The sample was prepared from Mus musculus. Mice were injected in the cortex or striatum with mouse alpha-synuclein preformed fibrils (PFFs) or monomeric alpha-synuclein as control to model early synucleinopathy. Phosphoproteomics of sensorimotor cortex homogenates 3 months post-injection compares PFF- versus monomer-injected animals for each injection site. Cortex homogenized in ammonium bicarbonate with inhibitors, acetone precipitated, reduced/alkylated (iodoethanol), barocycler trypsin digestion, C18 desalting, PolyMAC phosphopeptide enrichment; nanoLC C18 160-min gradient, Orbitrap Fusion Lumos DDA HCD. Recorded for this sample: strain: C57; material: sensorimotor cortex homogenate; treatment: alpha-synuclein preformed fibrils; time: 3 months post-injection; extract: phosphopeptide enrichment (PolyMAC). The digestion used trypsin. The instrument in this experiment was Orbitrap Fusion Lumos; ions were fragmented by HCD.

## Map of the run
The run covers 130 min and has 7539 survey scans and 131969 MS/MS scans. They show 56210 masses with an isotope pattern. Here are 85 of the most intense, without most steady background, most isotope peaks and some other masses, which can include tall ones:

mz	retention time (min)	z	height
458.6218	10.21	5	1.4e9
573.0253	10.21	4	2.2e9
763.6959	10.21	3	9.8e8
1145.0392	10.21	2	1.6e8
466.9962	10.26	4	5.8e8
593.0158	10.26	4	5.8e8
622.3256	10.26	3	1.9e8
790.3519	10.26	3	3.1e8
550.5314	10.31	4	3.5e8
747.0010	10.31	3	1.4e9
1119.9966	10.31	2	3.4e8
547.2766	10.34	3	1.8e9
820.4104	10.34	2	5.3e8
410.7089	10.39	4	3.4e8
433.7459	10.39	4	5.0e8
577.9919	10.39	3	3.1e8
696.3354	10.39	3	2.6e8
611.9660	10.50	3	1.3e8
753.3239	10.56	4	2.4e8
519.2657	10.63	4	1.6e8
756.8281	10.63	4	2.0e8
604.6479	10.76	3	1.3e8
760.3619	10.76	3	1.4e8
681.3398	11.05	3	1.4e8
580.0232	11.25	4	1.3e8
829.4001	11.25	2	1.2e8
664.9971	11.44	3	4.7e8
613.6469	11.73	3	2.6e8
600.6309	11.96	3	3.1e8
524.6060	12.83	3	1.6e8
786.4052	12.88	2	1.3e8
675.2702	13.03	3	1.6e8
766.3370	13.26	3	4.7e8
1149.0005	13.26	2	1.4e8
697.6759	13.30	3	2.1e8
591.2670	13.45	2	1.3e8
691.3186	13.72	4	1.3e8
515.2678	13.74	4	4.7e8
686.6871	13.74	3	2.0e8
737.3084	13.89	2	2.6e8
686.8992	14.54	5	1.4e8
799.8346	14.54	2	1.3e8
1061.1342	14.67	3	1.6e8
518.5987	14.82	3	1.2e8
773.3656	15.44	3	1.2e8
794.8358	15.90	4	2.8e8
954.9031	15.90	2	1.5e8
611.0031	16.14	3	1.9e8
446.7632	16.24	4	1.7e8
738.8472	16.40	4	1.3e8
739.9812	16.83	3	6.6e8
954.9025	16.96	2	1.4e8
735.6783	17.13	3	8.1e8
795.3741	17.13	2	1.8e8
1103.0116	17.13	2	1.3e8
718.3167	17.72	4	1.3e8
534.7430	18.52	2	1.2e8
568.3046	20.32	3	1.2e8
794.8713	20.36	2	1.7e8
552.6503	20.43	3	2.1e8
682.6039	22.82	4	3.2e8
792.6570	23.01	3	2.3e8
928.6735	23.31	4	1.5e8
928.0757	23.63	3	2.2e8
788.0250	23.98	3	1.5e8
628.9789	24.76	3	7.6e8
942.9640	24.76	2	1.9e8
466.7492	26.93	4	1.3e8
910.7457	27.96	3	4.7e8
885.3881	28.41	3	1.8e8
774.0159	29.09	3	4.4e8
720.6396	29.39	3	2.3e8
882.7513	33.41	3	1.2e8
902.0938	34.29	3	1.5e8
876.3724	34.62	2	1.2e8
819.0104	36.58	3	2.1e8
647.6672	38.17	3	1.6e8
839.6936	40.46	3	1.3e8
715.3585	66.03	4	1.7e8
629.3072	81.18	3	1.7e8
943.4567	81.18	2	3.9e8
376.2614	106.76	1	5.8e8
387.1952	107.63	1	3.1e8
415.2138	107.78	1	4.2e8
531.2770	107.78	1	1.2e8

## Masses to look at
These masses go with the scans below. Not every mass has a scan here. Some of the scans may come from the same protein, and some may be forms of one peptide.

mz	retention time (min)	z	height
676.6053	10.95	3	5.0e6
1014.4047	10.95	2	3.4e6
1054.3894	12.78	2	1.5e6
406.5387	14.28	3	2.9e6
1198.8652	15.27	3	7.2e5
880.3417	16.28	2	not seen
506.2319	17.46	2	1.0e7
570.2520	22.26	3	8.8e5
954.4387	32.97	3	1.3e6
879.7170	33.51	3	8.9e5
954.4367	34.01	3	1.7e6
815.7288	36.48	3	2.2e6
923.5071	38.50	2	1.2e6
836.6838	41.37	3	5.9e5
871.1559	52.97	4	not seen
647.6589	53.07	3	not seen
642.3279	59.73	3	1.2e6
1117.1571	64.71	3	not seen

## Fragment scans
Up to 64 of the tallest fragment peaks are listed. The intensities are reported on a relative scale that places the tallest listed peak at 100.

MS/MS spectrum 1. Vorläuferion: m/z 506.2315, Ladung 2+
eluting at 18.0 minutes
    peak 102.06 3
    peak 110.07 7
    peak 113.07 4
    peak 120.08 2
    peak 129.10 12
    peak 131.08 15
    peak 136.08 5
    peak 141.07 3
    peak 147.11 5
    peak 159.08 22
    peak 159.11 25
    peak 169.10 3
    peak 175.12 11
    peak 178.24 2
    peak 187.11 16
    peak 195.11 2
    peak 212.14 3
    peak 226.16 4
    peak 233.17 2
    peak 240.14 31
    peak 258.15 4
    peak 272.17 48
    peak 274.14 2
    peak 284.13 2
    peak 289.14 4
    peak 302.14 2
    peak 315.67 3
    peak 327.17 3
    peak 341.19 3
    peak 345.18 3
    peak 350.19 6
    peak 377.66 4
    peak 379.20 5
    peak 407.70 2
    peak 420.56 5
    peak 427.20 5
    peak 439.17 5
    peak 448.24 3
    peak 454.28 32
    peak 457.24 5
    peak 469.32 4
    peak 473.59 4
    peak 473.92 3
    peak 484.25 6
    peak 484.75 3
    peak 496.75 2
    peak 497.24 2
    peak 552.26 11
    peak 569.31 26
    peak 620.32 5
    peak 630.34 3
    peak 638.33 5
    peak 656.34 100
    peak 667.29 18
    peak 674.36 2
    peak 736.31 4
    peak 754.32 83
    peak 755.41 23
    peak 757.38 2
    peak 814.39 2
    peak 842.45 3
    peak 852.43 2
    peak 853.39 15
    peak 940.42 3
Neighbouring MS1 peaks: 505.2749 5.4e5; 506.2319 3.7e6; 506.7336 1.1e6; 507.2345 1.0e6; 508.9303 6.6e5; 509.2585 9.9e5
Potential peptides:
* ASVSDLS(ph)PR: 0.99
Source protein: Thyroid hormone receptor-associated protein 3 (Thrap3, Q569Z6)
What each peak is: 175.12 y1 | 272.17 y2 | 439.17 y3 | 552.26 y4 | 667.29 y5 | 754.32 y6 | 377.66 y6++ | 853.39 y7 | 427.20 y7++ | 940.42 y8 | 159.08 b2 | 258.15 b3 | 345.18 b4 | 341.19 y3-H3PO4 | 454.28 y4-H3PO4 | 569.31 y5-H3PO4 | 656.34 y6-H3PO4 | 736.31 y6-H2O | 755.41 y7-H3PO4 | 842.45 y8-H3PO4 | 141.07 b2-H2O | 240.14 b3-H2O | 327.17 b4-H2O | 131.08 a2 | 457.24 parent-H3PO4++ | 159.11 internal SV-CO | 169.10 internal SV-H2O | 187.11 internal SV | 274.14 internal SVS | 284.13 internal VSD-H2O | 302.14 internal VSD

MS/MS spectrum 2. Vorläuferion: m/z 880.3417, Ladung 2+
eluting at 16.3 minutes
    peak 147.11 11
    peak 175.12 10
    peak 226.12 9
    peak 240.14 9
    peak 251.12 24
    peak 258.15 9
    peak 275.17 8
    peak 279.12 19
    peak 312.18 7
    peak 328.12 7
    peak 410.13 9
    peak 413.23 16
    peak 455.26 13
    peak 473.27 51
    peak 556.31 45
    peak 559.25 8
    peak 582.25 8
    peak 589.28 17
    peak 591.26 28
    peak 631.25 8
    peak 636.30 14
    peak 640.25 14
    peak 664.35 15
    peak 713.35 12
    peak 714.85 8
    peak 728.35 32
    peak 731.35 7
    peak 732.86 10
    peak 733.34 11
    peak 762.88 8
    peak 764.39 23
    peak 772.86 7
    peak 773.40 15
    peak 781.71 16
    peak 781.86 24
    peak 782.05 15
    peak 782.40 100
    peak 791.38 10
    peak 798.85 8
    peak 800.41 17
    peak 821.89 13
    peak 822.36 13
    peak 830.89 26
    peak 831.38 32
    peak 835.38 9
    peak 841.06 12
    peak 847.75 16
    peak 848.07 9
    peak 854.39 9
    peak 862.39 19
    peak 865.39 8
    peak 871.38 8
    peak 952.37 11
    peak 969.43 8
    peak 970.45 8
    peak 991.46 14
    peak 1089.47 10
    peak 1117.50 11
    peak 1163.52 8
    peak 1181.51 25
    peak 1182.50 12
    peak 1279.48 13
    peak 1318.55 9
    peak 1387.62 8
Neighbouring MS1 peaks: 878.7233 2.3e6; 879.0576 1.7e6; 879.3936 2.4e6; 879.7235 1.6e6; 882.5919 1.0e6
Potential peptides:
* MFSNPDN(deam)GS(ph)PAM(ox)THR at M+1: 0.70
Source protein: Electrogenic sodium bicarbonate cotransporter 1 (Slc4a4, O88343), if the peptide is right
What each peak is: 175.12 y1 | 312.18 y2 | 413.23 y3 | 728.35 y6 | 952.37 y8 | 1279.48 y11 | 640.25 y11++ | 279.12 b2 | 664.35 y6-CH4SO | 854.39 y8-H3PO4 | 969.43 y9-H3PO4 | 1181.51 y11-H3PO4 | 591.26 y11-H3PO4++ | 251.12 a2 | 328.12 internal PDN(deam)

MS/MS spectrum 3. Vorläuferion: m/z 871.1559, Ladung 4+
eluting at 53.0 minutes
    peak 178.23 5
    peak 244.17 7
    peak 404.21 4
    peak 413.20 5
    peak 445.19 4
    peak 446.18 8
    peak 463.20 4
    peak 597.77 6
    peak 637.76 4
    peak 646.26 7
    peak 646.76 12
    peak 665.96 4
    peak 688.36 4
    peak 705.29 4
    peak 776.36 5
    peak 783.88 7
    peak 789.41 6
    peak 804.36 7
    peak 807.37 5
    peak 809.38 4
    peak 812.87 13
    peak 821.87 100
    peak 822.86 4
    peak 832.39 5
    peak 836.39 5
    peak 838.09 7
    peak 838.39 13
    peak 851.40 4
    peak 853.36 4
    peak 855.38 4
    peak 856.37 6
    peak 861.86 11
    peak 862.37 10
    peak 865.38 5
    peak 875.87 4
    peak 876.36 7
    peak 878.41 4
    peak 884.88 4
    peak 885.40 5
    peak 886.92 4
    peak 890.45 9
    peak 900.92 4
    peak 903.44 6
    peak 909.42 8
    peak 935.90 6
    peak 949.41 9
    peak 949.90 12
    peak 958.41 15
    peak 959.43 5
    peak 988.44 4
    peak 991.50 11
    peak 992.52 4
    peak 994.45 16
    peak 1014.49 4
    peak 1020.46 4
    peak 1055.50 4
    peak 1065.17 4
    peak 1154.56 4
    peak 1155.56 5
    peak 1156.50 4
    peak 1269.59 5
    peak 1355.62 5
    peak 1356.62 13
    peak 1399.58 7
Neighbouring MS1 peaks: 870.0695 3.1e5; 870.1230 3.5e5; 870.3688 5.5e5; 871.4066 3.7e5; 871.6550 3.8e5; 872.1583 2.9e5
Potential peptides:
* QHAGS(ph)PPTDMRPAPTSGFPISDYTTTNAVEQK: 0.60
* QHAGSPPTDMRPAPTS(ph)GFPISDYTTTNAVEQK: 0.20
* QHAGSPPTDMRPAPT(ph)SGFPISDYTTTNAVEQK: 0.05
Source protein: Multiple PDZ domain protein (Mpdz, Q8VBX6)
What each peak is (first sequence): 404.21 y3 | 688.36 y6 | 789.41 y7 | 890.45 y8 | 991.50 y9 | 1154.56 y10 | 1269.59 y11 | 1356.62 y12 | 783.88 y14++ | 812.87 b15++ | 856.37 b16++ | 884.88 b17++ | 958.41 b18++ | 1055.50 y20-NH3++ | 1355.62 y25-NH3++ | 463.20 b5-H3PO4 | 705.29 b13-NH3++ | 807.37 b16-H3PO4++ | 875.87 b17-H2O++ | 876.36 b17-NH3++ | 909.42 b18-H3PO4++ | 949.41 b18-H2O++ | 949.90 b18-NH3++ | 1014.49 b20-H3PO4++ | 413.20 internal PISD | 1155.56 y10 isotope

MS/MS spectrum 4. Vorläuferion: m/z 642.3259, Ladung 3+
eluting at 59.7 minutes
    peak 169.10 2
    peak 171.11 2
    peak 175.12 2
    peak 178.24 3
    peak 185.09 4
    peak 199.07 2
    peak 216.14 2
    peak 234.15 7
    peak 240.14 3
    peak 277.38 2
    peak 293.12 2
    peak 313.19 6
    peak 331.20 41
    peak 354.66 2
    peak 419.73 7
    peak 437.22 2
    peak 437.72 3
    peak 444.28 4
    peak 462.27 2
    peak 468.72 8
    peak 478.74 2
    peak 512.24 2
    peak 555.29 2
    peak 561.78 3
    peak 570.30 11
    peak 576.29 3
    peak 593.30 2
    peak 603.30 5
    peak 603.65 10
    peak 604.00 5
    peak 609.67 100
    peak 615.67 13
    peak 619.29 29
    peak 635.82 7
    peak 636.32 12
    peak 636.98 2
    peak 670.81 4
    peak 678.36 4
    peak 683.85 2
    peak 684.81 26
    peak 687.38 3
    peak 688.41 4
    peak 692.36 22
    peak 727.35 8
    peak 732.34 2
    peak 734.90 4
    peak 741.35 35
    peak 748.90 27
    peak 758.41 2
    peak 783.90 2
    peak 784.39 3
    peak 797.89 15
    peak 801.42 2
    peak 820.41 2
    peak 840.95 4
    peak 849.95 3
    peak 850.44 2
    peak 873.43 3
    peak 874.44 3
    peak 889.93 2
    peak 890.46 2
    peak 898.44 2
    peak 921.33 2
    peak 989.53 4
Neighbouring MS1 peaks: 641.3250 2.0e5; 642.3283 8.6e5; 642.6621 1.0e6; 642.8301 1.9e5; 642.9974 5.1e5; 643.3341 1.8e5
Potential peptides:
* RS(ph)LDRLDSVDMLLPSK: 0.99
Source protein: Disks large-associated protein 4 (Dlgap4, B1AZP2)
What each peak is: 234.15 y2 | 331.20 y3 | 444.28 y4 | 688.41 y6 | 989.53 y9 | 687.38 y12++ | 354.66 b5++ | 468.72 b7++ | 512.24 b8++ | 561.78 b9++ | 619.29 b10++ | 684.81 b11++ | 741.35 b12++ | 797.89 b13++ | 889.93 b15++ | 216.14 y2-H2O | 313.19 y3-H2O | 419.73 b7-H3PO4++ | 570.30 b10-H3PO4++ | 635.82 b11-H3PO4++ | 692.36 b12-H3PO4++ | 732.34 b12-H2O++ | 748.90 b13-H3PO4++ | 840.95 b15-H3PO4++ | 609.67 parent-H3PO4+++ | 636.32 parent-H2O+++ | 185.09 internal PS

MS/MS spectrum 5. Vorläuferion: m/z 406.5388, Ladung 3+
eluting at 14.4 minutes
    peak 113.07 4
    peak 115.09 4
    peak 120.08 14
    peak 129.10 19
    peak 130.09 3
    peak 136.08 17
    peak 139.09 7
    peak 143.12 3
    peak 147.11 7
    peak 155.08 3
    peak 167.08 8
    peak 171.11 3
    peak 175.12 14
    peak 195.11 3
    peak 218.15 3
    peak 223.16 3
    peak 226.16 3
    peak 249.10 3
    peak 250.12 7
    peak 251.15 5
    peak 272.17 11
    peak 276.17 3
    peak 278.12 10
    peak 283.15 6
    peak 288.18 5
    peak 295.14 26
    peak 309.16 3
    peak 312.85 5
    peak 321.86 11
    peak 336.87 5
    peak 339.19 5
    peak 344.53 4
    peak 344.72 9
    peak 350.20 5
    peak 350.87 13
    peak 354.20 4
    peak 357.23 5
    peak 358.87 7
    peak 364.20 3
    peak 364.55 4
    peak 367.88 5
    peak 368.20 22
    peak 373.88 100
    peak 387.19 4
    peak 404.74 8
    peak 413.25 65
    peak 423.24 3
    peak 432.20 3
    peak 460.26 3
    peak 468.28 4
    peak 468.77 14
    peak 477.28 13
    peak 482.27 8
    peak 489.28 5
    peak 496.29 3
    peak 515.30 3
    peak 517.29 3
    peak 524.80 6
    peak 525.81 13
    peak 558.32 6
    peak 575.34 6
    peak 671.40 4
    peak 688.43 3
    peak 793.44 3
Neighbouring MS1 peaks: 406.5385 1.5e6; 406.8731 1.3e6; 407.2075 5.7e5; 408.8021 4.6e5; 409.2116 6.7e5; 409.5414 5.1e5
Potential peptides:
* S(ph)PQHLFRPR: 0.99
Source protein: Adenylate cyclase type 2 (Adcy2, Q80TL1)
What each peak is: 175.12 y1 | 272.17 y2 | 575.34 y4 | 288.18 y4++ | 688.43 y5 | 344.72 y5++ | 413.25 y6++ | 477.28 y7++ | 525.81 y8++ | 350.87 y8+++ | 558.32 y4-NH3 | 671.40 y5-NH3 | 404.74 y6-NH3++ | 468.77 y7-NH3++ | 517.29 y8-NH3++ | 167.08 b2-H3PO4 | 295.14 b3-H3PO4 | 432.20 b4-H3PO4 | 373.88 parent-H3PO4+++ | 223.16 internal HL-CO | 251.15 internal HL | 120.08 Imm-F

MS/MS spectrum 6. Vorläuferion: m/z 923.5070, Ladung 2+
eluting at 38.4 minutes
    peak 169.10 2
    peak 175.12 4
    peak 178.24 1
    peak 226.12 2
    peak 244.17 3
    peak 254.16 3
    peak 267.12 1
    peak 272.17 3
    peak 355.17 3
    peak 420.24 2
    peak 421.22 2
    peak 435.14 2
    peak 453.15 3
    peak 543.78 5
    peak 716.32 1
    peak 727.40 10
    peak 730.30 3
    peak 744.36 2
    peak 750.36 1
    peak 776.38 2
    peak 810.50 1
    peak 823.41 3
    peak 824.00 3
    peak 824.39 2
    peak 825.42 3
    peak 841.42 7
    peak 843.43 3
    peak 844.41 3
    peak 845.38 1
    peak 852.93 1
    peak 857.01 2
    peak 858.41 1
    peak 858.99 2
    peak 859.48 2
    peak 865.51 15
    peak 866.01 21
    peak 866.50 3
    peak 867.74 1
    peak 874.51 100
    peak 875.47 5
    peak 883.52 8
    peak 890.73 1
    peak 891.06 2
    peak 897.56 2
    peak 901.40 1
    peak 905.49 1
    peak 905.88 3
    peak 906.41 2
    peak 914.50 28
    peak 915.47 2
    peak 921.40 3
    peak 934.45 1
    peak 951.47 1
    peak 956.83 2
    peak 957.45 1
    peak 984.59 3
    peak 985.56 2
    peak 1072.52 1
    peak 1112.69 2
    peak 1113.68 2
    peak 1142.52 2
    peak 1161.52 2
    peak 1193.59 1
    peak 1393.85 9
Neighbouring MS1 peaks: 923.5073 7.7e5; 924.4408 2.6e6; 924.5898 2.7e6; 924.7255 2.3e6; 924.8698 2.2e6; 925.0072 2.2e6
Potential peptides:
* ERS(ph)PALKSPLQSVVVR: 0.90
Source protein: Thyroid hormone receptor-associated protein 3 (Thrap3, Q569Z6)
What each peak is: 175.12 y1 | 897.56 y8 | 984.59 y9 | 1112.69 y10 | 1393.85 y13 | 858.99 y15++ | 453.15 b3 | 355.17 b3-H3PO4 | 435.14 b3-H2O | 716.32 b6-H2O | 844.41 b7-H2O | 874.51 parent-H3PO4++ | 914.50 parent-H2O++ | 169.10 internal PA

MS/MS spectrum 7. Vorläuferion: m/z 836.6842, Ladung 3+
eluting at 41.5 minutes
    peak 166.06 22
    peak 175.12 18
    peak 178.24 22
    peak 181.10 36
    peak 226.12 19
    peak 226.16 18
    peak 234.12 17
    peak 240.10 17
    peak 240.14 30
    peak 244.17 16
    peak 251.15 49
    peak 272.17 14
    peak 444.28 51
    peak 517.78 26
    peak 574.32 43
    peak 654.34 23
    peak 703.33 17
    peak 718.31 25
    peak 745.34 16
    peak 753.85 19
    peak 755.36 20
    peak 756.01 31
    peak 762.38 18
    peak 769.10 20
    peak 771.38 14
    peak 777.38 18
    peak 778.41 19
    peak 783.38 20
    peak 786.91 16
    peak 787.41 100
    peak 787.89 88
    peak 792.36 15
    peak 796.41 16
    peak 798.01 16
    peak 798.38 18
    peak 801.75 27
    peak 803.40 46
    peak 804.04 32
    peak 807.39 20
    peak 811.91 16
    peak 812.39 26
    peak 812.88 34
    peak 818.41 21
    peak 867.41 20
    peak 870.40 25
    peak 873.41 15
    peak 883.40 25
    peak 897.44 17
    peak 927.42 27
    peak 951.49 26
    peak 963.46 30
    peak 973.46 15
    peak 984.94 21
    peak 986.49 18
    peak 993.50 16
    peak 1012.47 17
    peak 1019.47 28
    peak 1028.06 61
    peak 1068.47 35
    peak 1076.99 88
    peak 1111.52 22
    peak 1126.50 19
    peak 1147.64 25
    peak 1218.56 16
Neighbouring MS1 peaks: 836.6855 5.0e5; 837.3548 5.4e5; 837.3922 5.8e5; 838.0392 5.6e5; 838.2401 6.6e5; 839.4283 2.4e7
Potential peptides:
* GS(ph)LDSDNDDSDC(cam)PYSEKVPSIK: 0.50
* GSLDS(ph)DNDDSDC(cam)PYSEKVPSIK: 0.40
Source protein: Electrogenic sodium bicarbonate cotransporter 1 (Slc4a4, O88343)
What each peak is (first sequence): 444.28 y4 | 1147.64 y10 | 574.32 y10++ | 654.34 y11++ | 755.36 y13++ | 812.88 y14++ | 870.40 y15++ | 927.42 y16++ | 984.94 y17++ | 703.33 y12-NH3++ | 240.14 b3-H3PO4

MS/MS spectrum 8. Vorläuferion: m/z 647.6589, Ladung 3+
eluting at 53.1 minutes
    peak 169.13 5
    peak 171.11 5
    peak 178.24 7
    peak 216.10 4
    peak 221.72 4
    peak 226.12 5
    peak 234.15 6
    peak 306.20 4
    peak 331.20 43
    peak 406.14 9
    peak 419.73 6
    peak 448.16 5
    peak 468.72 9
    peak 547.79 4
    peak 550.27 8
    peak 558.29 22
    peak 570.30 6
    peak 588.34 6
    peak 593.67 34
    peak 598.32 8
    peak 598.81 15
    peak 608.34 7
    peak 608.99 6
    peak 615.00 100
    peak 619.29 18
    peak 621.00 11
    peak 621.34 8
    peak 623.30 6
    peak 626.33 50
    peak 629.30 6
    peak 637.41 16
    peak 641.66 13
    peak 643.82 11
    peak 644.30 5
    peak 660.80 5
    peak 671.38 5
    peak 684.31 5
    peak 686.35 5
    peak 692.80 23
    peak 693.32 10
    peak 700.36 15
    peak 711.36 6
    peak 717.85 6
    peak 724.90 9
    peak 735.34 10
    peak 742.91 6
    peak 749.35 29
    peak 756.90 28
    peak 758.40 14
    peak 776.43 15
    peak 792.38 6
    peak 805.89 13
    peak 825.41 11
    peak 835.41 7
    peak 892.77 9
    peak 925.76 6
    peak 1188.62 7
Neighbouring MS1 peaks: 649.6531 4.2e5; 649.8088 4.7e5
Compared with scan 4, the neutral mass is about 16.00 Da heavier. Recurring here: scan 4's b7++, b10++, y2 and y3. Moved by the same mass, divided by the ion's charge: that scan's b11++ to 692.80, b12++ to 749.35, b13++ to 805.89.
Potential peptides:
* RS(ph)LDRLDSVDM(ox)LLPSK: 0.90
Source protein: Disks large-associated protein 4 (Dlgap4, B1AZP2)
What each peak is: 234.15 y2 | 331.20 y3 | 468.72 b7++ | 619.29 b10++ | 692.80 b11++ | 749.35 b12++ | 805.89 b13++ | 419.73 b7-H3PO4++ | 570.30 b10-H3PO4++ | 643.82 b11-H3PO4++ | 700.36 b12-H3PO4++ | 756.90 b13-H3PO4++ | 615.00 parent-H3PO4+++ | 626.33 parent-CH4SO+++ | 641.66 parent-H2O+++

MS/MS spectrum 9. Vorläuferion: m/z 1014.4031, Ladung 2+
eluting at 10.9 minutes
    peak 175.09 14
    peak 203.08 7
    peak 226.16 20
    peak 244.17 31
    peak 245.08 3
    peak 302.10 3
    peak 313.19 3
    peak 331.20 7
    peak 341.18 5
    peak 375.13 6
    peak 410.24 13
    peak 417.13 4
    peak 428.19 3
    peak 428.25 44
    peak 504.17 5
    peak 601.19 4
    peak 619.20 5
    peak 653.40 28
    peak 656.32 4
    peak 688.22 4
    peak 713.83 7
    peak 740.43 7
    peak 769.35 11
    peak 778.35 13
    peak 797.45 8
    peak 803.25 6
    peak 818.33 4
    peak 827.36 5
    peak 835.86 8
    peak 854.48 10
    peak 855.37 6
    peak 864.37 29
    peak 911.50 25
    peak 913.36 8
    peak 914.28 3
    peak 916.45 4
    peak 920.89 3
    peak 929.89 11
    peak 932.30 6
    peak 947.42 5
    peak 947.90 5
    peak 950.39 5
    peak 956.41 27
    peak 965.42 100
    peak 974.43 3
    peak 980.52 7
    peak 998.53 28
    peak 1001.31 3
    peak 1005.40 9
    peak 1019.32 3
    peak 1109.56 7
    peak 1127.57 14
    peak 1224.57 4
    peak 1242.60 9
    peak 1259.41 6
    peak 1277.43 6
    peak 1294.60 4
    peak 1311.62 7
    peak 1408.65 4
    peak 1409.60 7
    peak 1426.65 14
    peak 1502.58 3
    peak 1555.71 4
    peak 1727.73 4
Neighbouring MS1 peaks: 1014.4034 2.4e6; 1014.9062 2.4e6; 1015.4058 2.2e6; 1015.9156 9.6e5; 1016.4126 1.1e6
Potential peptides:
* AMGDEDS(ph)DESGGGSPKPSPK: 0.99
Source protein: Disks large-associated protein 4 (Dlgap4, B1AZP2)
What each peak is: 244.17 y2 | 331.20 y3 | 428.25 y4 | 653.40 y6 | 740.43 y7 | 797.45 y8 | 854.48 y9 | 911.50 y10 | 998.53 y11 | 1127.57 y12 | 1242.60 y13 | 1409.60 y14 | 913.36 y18++ | 203.08 b2 | 375.13 b4 | 504.17 b5 | 619.20 b6 | 226.16 y2-H2O | 313.19 y3-H2O | 410.24 y4-H2O | 980.52 y11-H2O | 1109.56 y12-H2O | 1311.62 y14-H3PO4 | 656.32 y14-H3PO4++ | 1426.65 y15-H3PO4 | 713.83 y15-H3PO4++ | 1555.71 y16-H3PO4 | 778.35 y16-H3PO4++ | 818.33 y16-H2O++ | 835.86 y17-H3PO4++ | 1727.73 y18-H3PO4 | 864.37 y18-H3PO4++ | 929.89 y19-H3PO4++ | 601.19 b6-H2O | 688.22 b7-H3PO4 | 803.25 b8-H3PO4 | 932.30 b9-H3PO4 | 1019.32 b10-H3PO4 | 1277.43 b14-H3PO4 | 1502.58 b16-H3PO4 | 175.09 a2 | 965.42 parent-H3PO4++ | 1005.40 parent-H2O++ | 245.08 internal DE | 302.10 internal GDE | 417.13 internal GDED

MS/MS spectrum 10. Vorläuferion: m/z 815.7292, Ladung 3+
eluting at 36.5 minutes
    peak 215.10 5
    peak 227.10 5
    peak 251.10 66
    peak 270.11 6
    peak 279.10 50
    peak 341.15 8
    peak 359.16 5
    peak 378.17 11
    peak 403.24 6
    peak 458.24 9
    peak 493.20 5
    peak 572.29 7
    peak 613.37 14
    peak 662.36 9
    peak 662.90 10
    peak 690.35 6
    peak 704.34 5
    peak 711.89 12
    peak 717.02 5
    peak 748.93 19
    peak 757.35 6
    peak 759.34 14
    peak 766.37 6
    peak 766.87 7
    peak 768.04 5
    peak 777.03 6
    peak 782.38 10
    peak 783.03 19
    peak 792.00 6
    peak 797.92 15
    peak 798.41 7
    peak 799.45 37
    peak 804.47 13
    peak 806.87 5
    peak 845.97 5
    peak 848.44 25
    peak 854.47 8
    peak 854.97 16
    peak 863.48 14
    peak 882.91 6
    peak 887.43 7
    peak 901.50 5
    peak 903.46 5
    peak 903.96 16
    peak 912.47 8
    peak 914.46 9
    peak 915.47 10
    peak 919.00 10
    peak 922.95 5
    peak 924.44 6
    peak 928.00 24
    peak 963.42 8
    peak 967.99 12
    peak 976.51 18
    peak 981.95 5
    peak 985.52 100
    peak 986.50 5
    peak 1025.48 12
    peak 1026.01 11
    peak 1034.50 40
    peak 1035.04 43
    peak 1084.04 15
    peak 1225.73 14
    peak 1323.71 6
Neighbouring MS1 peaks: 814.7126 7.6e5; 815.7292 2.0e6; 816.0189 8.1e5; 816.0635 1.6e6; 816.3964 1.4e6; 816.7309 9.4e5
Potential peptides:
* DYVDEQTGDVPVKS(ph)VSRETLK: 0.60
* DYVDEQTGDVPVKSVS(ph)RETLK: 0.20
* DYVDEQTGDVPVKSVSRET(ph)LK: 0.10
Source protein: Syndetin (Vps50, Q8CI71)
What each peak is (first sequence): 1323.71 y11 | 662.36 y11++ | 711.89 y12++ | 797.92 y14++ | 848.44 y15++ | 912.47 y16++ | 1034.50 y18++ | 1084.04 y19++ | 279.10 b2 | 378.17 b3 | 493.20 b4 | 1225.73 y11-H3PO4 | 613.37 y11-H3PO4++ | 662.90 y12-H3PO4++ | 748.93 y14-H3PO4++ | 799.45 y15-H3PO4++ | 863.48 y16-H3PO4++ | 903.46 y16-H2O++ | 903.96 y16-NH3++ | 928.00 y17-H3PO4++ | 967.99 y17-H2O++ | 985.52 y18-H3PO4++ | 1035.04 y19-H3PO4++ | 251.10 a2 | 215.10 internal VD | 341.15 internal EQT-H2O | 359.16 internal EQT

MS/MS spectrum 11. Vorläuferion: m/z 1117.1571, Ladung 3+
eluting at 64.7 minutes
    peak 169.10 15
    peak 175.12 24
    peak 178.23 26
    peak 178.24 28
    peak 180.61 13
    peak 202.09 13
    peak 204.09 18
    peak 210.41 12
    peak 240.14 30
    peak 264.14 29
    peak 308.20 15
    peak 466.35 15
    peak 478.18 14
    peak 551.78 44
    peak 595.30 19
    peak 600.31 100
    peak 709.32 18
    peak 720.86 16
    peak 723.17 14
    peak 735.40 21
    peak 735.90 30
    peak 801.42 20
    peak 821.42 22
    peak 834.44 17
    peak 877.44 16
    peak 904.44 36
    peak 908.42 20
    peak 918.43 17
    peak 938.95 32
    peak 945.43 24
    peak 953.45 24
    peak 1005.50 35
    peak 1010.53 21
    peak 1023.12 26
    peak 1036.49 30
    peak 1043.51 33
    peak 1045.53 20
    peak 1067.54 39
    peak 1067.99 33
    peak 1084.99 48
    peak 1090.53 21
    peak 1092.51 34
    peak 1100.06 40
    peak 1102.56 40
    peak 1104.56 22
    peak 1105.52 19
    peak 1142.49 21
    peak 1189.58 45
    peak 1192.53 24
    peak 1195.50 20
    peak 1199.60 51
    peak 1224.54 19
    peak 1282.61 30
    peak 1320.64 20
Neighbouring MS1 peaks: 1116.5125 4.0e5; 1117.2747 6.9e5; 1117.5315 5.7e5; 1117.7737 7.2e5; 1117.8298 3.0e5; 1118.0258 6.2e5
Potential peptides:
* AIQAGC(cam)SQEEDSVSLQS(ph)LS(ph)PPPSTGSLSNSR: 0.25
* AIQAGC(cam)SQEEDSVS(ph)LQSLS(ph)PPPSTGSLSNSR: 0.10
* AIQAGC(cam)SQEEDSVS(ph)LQS(ph)LSPPPSTGSLSNSR: 0.10
Source protein: Disks large-associated protein 4 (Dlgap4, B1AZP2), if the peptide is right
What each peak is (first sequence): 175.12 y1 | 821.42 y8 | 1005.50 y10 | 1102.56 y11 | 551.78 y11++ | 1199.60 y12 | 600.31 y12++ | 938.95 y18-H3PO4++ | 1282.61 y24-H3PO4++

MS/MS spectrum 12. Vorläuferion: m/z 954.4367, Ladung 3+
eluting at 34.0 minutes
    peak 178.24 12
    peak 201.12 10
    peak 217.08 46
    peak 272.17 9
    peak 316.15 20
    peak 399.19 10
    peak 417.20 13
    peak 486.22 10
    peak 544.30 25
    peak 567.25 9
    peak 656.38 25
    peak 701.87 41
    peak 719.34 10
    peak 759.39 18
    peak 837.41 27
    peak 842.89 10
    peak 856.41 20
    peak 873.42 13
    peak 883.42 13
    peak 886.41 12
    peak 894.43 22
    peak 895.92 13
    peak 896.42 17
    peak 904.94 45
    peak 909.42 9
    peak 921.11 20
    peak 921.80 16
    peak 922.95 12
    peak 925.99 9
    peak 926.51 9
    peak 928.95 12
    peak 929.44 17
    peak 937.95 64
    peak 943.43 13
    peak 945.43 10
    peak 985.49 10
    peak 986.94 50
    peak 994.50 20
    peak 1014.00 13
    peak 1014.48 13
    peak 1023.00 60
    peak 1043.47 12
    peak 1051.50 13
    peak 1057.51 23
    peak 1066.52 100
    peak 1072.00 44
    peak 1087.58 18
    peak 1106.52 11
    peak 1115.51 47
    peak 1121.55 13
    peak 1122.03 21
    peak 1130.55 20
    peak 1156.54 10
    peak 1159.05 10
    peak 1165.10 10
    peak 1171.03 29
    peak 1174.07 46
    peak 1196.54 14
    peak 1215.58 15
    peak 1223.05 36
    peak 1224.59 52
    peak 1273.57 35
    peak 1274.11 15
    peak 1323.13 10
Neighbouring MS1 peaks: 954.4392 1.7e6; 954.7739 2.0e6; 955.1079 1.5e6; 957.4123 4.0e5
Potential peptides:
* SEVTSQSGLSNSS(ph)DSLDSSTRPPSVTR: 0.70
* SEVTSQSGLSNS(ph)SDSLDSSTRPPSVTR: 0.30
Source protein: Disks large-associated protein 4 (Dlgap4, B1AZP2)
What each peak is (first sequence): 656.38 y6 | 1087.58 y10 | 544.30 y10++ | 701.87 y13++ | 759.39 y14++ | 842.89 y15++ | 886.41 y16++ | 943.43 y17++ | 986.94 y18++ | 1043.47 y19++ | 1072.00 y20++ | 1115.51 y21++ | 1223.05 y23++ | 1273.57 y24++ | 1323.13 y25++ | 217.08 b2 | 316.15 b3 | 417.20 b4 | 837.41 y16-H3PO4++ | 894.43 y17-H3PO4++ | 937.95 y18-H3PO4++ | 994.50 y19-H3PO4++ | 1023.00 y20-H3PO4++ | 1066.52 y21-H3PO4++ | 1106.52 y21-H2O++ | 1130.55 y22-H3PO4++ | 1171.03 y22-NH3++ | 1174.07 y23-H3PO4++ | 1224.59 y24-H3PO4++ | 399.19 b4-H2O | 486.22 b5-H2O | 201.12 internal VT

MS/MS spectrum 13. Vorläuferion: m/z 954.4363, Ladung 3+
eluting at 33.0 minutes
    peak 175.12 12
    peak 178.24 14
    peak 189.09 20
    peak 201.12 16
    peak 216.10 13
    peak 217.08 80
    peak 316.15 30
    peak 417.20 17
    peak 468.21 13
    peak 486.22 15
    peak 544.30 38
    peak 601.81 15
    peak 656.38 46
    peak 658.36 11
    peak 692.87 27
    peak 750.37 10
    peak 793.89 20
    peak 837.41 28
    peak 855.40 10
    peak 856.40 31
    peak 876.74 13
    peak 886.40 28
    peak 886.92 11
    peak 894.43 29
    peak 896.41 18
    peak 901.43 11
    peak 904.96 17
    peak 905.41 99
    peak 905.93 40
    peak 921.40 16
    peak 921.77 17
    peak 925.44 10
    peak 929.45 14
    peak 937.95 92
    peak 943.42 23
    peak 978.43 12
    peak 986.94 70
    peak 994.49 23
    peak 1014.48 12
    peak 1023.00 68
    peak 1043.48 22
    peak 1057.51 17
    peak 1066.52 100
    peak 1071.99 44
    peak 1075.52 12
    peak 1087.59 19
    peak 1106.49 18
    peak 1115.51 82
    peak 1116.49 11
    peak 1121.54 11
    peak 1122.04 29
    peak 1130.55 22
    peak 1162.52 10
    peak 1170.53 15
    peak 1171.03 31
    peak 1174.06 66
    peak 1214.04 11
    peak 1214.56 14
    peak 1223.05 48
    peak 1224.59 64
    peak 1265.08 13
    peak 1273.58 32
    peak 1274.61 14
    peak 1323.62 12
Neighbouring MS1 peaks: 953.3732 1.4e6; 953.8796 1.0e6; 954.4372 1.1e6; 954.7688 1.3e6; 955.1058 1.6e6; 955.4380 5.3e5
Potential peptides:
* SEVTSQSGLSNSSDS(ph)LDSSTRPPSVTR: 0.95
Source protein: Disks large-associated protein 4 (Dlgap4, B1AZP2)
What each peak is: 175.12 y1 | 656.38 y6 | 1087.59 y10 | 544.30 y10++ | 601.81 y11++ | 658.36 y12++ | 886.40 y16++ | 943.42 y17++ | 986.94 y18++ | 1043.48 y19++ | 1071.99 y20++ | 1115.51 y21++ | 1223.05 y23++ | 1273.58 y24++ | 217.08 b2 | 316.15 b3 | 417.20 b4 | 692.87 y13-H3PO4++ | 750.37 y14-H3PO4++ | 793.89 y15-H3PO4++ | 837.41 y16-H3PO4++ | 894.43 y17-H3PO4++ | 937.95 y18-H3PO4++ | 978.43 y18-NH3++ | 994.49 y19-H3PO4++ | 1023.00 y20-H3PO4++ | 1066.52 y21-H3PO4++ | 1106.49 y21-H2O++ | 1130.55 y22-H3PO4++ | 1170.53 y22-H2O++ | 1171.03 y22-NH3++ | 1174.06 y23-H3PO4++ | 1214.04 y23-H2O++ | 1224.59 y24-H3PO4++ | 486.22 b5-H2O | 189.09 a2 | 921.77 parent-H3PO4+++ | 201.12 internal VT | 216.10 internal SQ

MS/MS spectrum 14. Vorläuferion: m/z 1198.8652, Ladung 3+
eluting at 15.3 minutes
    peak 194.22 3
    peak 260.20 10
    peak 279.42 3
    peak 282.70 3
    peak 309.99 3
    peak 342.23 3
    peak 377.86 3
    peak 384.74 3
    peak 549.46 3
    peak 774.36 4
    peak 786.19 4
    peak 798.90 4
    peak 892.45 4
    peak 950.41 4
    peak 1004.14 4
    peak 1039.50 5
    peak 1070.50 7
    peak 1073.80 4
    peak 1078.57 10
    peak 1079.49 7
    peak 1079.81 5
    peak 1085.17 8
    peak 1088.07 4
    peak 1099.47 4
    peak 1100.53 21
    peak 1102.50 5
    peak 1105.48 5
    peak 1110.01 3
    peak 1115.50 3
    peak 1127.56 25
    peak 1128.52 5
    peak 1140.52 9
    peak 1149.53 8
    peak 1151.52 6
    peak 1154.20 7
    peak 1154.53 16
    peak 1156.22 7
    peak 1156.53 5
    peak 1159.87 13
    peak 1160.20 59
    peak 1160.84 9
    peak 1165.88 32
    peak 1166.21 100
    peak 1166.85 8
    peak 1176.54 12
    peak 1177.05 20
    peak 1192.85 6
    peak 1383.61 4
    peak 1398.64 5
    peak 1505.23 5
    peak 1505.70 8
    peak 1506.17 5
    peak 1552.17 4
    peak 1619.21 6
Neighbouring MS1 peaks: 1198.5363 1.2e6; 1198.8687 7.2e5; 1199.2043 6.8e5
Potential peptides:
* S(ph)SSKDSRPSQAAGDNQGDEAKEQTFSGGTSQDIK at M+1: 0.25
* SSS(ph)KDSRPSQAAGDNQGDEAKEQTFSGGTSQDIK at M+1: 0.10
* SS(ph)SKDSRPSQAAGDNQGDEAKEQTFSGGTSQDIK at M+1: 0.10
* SSSKDS(ph)RPSQAAGDNQGDEAKEQTFSGGTSQDIK at M+1: 0.05
Source protein: Thyroid hormone receptor-associated protein 3 (Thrap3, Q569Z6), if the peptide is right
What each peak is (first sequence): 260.20 y2 | 892.45 y9 | 1039.50 y10 | 798.90 y15++ | 1070.50 y20++ | 1156.53 y22++ | 1383.61 y27++ | 950.41 b19-H3PO4++ | 1165.88 parent-H3PO4+++ | 1192.85 parent-NH3+++ | 1166.21 parent-H3PO4+++ isotope

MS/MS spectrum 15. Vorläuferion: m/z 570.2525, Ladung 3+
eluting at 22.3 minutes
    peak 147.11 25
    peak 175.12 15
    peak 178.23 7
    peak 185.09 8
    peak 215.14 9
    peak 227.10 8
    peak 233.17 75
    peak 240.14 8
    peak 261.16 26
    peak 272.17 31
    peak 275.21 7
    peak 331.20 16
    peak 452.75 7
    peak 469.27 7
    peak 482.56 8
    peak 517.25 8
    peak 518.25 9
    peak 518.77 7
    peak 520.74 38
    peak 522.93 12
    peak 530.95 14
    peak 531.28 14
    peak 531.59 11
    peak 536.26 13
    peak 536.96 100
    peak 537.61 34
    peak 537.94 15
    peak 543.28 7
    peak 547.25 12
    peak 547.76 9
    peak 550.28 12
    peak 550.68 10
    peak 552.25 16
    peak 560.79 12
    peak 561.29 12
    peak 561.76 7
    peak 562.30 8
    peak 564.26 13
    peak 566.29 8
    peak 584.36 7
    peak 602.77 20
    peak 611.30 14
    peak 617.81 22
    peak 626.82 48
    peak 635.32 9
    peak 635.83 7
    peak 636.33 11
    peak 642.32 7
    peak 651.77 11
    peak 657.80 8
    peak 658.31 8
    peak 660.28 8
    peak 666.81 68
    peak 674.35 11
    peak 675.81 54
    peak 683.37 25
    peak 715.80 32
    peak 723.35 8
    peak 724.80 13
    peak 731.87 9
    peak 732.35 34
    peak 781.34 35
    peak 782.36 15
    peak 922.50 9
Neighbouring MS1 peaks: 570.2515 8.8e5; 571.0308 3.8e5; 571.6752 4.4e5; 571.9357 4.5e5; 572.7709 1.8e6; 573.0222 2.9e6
Potential peptides:
* FLEQSRS(ph)PSVS(ph)PSK: 0.50
* FLEQS(ph)RSPSVS(ph)PSK: 0.15
* FLEQSRSPS(ph)VS(ph)PSK: 0.10
* FLEQSRS(ph)PS(ph)VSPSK: 0.10
Source protein: Syndetin (Vps50, Q8CI71)
What each peak is (first sequence): 147.11 y1 | 331.20 y3 | 781.34 y7 | 660.28 y11++ | 724.80 y12++ | 261.16 b2 | 518.25 b4 | 683.37 y7-H3PO4 | 547.25 y10-H3PO4++ | 651.77 y11-NH3++ | 675.81 y12-H3PO4++ | 715.80 y12-H2O++ | 732.35 y13-H3PO4++ | 233.17 a2 | 564.26 parent-H2O+++

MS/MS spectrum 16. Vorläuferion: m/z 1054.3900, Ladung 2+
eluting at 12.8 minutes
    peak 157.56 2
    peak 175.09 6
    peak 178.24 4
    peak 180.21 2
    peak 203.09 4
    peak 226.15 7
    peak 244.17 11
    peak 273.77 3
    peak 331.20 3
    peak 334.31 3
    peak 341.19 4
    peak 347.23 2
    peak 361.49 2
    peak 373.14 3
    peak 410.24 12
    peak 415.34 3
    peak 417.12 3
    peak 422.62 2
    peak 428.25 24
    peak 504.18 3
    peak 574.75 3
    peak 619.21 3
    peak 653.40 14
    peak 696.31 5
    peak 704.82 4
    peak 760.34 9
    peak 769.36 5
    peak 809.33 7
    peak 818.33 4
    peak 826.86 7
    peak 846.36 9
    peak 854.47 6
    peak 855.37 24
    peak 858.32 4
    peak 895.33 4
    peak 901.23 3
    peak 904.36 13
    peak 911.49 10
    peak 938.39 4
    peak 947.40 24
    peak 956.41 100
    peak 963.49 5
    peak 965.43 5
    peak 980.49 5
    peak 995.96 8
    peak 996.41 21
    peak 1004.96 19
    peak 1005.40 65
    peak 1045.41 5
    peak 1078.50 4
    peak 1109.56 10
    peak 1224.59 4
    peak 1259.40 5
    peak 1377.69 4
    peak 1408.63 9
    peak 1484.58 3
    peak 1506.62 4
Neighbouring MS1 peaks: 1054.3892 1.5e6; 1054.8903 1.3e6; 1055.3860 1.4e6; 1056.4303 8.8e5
Compared with scan 9, this peptide measures about 79.97 Da heavier. The peaks in common include scan 9's b5, b6, y2, y3, y4, y6, y9 and y10. Moved by the same mass: scan 9's y11 to 1078.50.
Potential peptides:
* AMGDEDS(ph)DES(ph)GGGSPKPSPK: 0.98
Source protein: Disks large-associated protein 4 (Dlgap4, B1AZP2)
What each peak is: 244.17 y2 | 331.20 y3 | 428.25 y4 | 653.40 y6 | 854.47 y9 | 911.49 y10 | 1078.50 y11 | 203.09 b2 | 504.18 b5 | 619.21 b6 | 901.23 b8 | 226.15 y2-H2O | 410.24 y4-H2O | 1109.56 y12-H3PO4 | 1224.59 y13-H3PO4 | 696.31 y14-H3PO4++ | 1506.62 y15-H3PO4 | 818.33 y16-H3PO4++ | 858.32 y16-H2O++ | 904.36 y18-H3PO4++ | 175.09 a2 | 1005.40 parent-H3PO4++ | 417.12 internal GDED

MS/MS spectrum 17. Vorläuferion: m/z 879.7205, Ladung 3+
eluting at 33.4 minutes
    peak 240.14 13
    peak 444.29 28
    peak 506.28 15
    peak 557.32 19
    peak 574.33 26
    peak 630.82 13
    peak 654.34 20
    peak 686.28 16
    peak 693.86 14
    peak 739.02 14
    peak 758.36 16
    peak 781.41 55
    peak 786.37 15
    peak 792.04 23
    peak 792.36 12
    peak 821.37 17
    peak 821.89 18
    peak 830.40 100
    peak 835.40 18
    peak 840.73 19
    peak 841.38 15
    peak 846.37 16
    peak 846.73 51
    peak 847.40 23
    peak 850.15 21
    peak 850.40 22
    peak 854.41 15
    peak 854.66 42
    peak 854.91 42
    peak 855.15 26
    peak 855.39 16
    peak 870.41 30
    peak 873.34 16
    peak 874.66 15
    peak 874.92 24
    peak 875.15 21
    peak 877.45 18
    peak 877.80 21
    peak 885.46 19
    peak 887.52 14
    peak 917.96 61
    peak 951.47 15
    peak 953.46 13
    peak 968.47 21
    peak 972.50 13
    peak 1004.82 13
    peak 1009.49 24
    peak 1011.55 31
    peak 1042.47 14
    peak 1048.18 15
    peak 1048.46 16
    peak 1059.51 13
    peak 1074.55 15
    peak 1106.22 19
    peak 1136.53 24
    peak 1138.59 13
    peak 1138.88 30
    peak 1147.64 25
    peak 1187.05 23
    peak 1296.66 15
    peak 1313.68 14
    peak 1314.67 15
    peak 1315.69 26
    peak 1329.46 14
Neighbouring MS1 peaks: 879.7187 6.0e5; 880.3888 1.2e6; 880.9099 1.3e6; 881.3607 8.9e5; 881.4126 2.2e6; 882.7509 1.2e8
Potential peptides:
* KGS(ph)LDSDNDDSDC(cam)PYSEKVPSIK at M+1: 0.30
* KGSLDS(ph)DNDDSDC(cam)PYSEKVPSIK at M+1: 0.25
Source protein: Electrogenic sodium bicarbonate cotransporter 1 (Slc4a4, O88343), if the peptide is right
What each peak is (first sequence): 444.29 y4 | 887.52 y8 | 1147.64 y10 | 574.33 y10++ | 654.34 y11++ | 870.41 y15++ | 1329.46 b12 | 846.73 parent-H3PO4+++

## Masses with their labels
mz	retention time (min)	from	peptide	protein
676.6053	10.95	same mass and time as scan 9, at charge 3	AMGDEDS(ph)DESGGGSPKPSPK	Dlgap4
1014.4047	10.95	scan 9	AMGDEDS(ph)DESGGGSPKPSPK	Dlgap4
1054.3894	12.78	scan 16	AMGDEDS(ph)DES(ph)GGGSPKPSPK	Dlgap4
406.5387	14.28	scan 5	S(ph)PQHLFRPR	Adcy2
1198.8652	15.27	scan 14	S(ph)SSKDSRPSQAAGDNQGDEAKEQTFSGGTSQDIK at M+1 (only a guess)	Thrap3, if the peptide is right
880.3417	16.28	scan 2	MFSNPDN(deam)GS(ph)PAM(ox)THR at M+1 (uncertain)	Slc4a4, if the peptide is right
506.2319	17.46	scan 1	ASVSDLS(ph)PR	Thrap3
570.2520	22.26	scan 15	FLEQSRS(ph)PSVS(ph)PSK (site uncertain)	Vps50
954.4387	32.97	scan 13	SEVTSQSGLSNSSDS(ph)LDSSTRPPSVTR	Dlgap4
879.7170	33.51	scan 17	KGS(ph)LDSDNDDSDC(cam)PYSEKVPSIK at M+1 (only a guess)	Slc4a4, if the peptide is right
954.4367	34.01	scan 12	SEVTSQSGLSNSS(ph)DSLDSSTRPPSVTR (site uncertain)	Dlgap4
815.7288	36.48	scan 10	DYVDEQTGDVPVKS(ph)VSRETLK (site uncertain)	Vps50
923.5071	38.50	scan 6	ERS(ph)PALKSPLQSVVVR	Thrap3
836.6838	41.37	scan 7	GS(ph)LDSDNDDSDC(cam)PYSEKVPSIK (site uncertain)	Slc4a4
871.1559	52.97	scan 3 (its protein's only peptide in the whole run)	QHAGS(ph)PPTDMRPAPTSGFPISDYTTTNAVEQK (site uncertain)	Mpdz (rests on one peptide)
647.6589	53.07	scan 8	RS(ph)LDRLDSVDM(ox)LLPSK	Dlgap4
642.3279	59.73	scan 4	RS(ph)LDRLDSVDMLLPSK	Dlgap4
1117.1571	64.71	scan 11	AIQAGC(cam)SQEEDSVSLQS(ph)LS(ph)PPPSTGSLSNSR (only a guess)	Dlgap4, if the peptide is right

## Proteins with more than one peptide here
- Scans 1 and 6: 2 peptides of Thyroid hormone receptor-associated protein 3 (Thrap3, Q569Z6). These scans cover residues 237-261 of its 951 residues. Scan 14 may belong here too.
- Scans 4, 8, 9, 12, 13 and 16: 3 peptides of Disks large-associated protein 4 (Dlgap4, B1AZP2). These scans cover residues 371-390, 414-429 and 597-623 of its 992 residues. Scan 11 may belong here too.
- Scans 10 and 15: 2 peptides of Syndetin (Vps50, Q8CI71). These scans cover residues 488-501 and 570-590 of its 964 residues.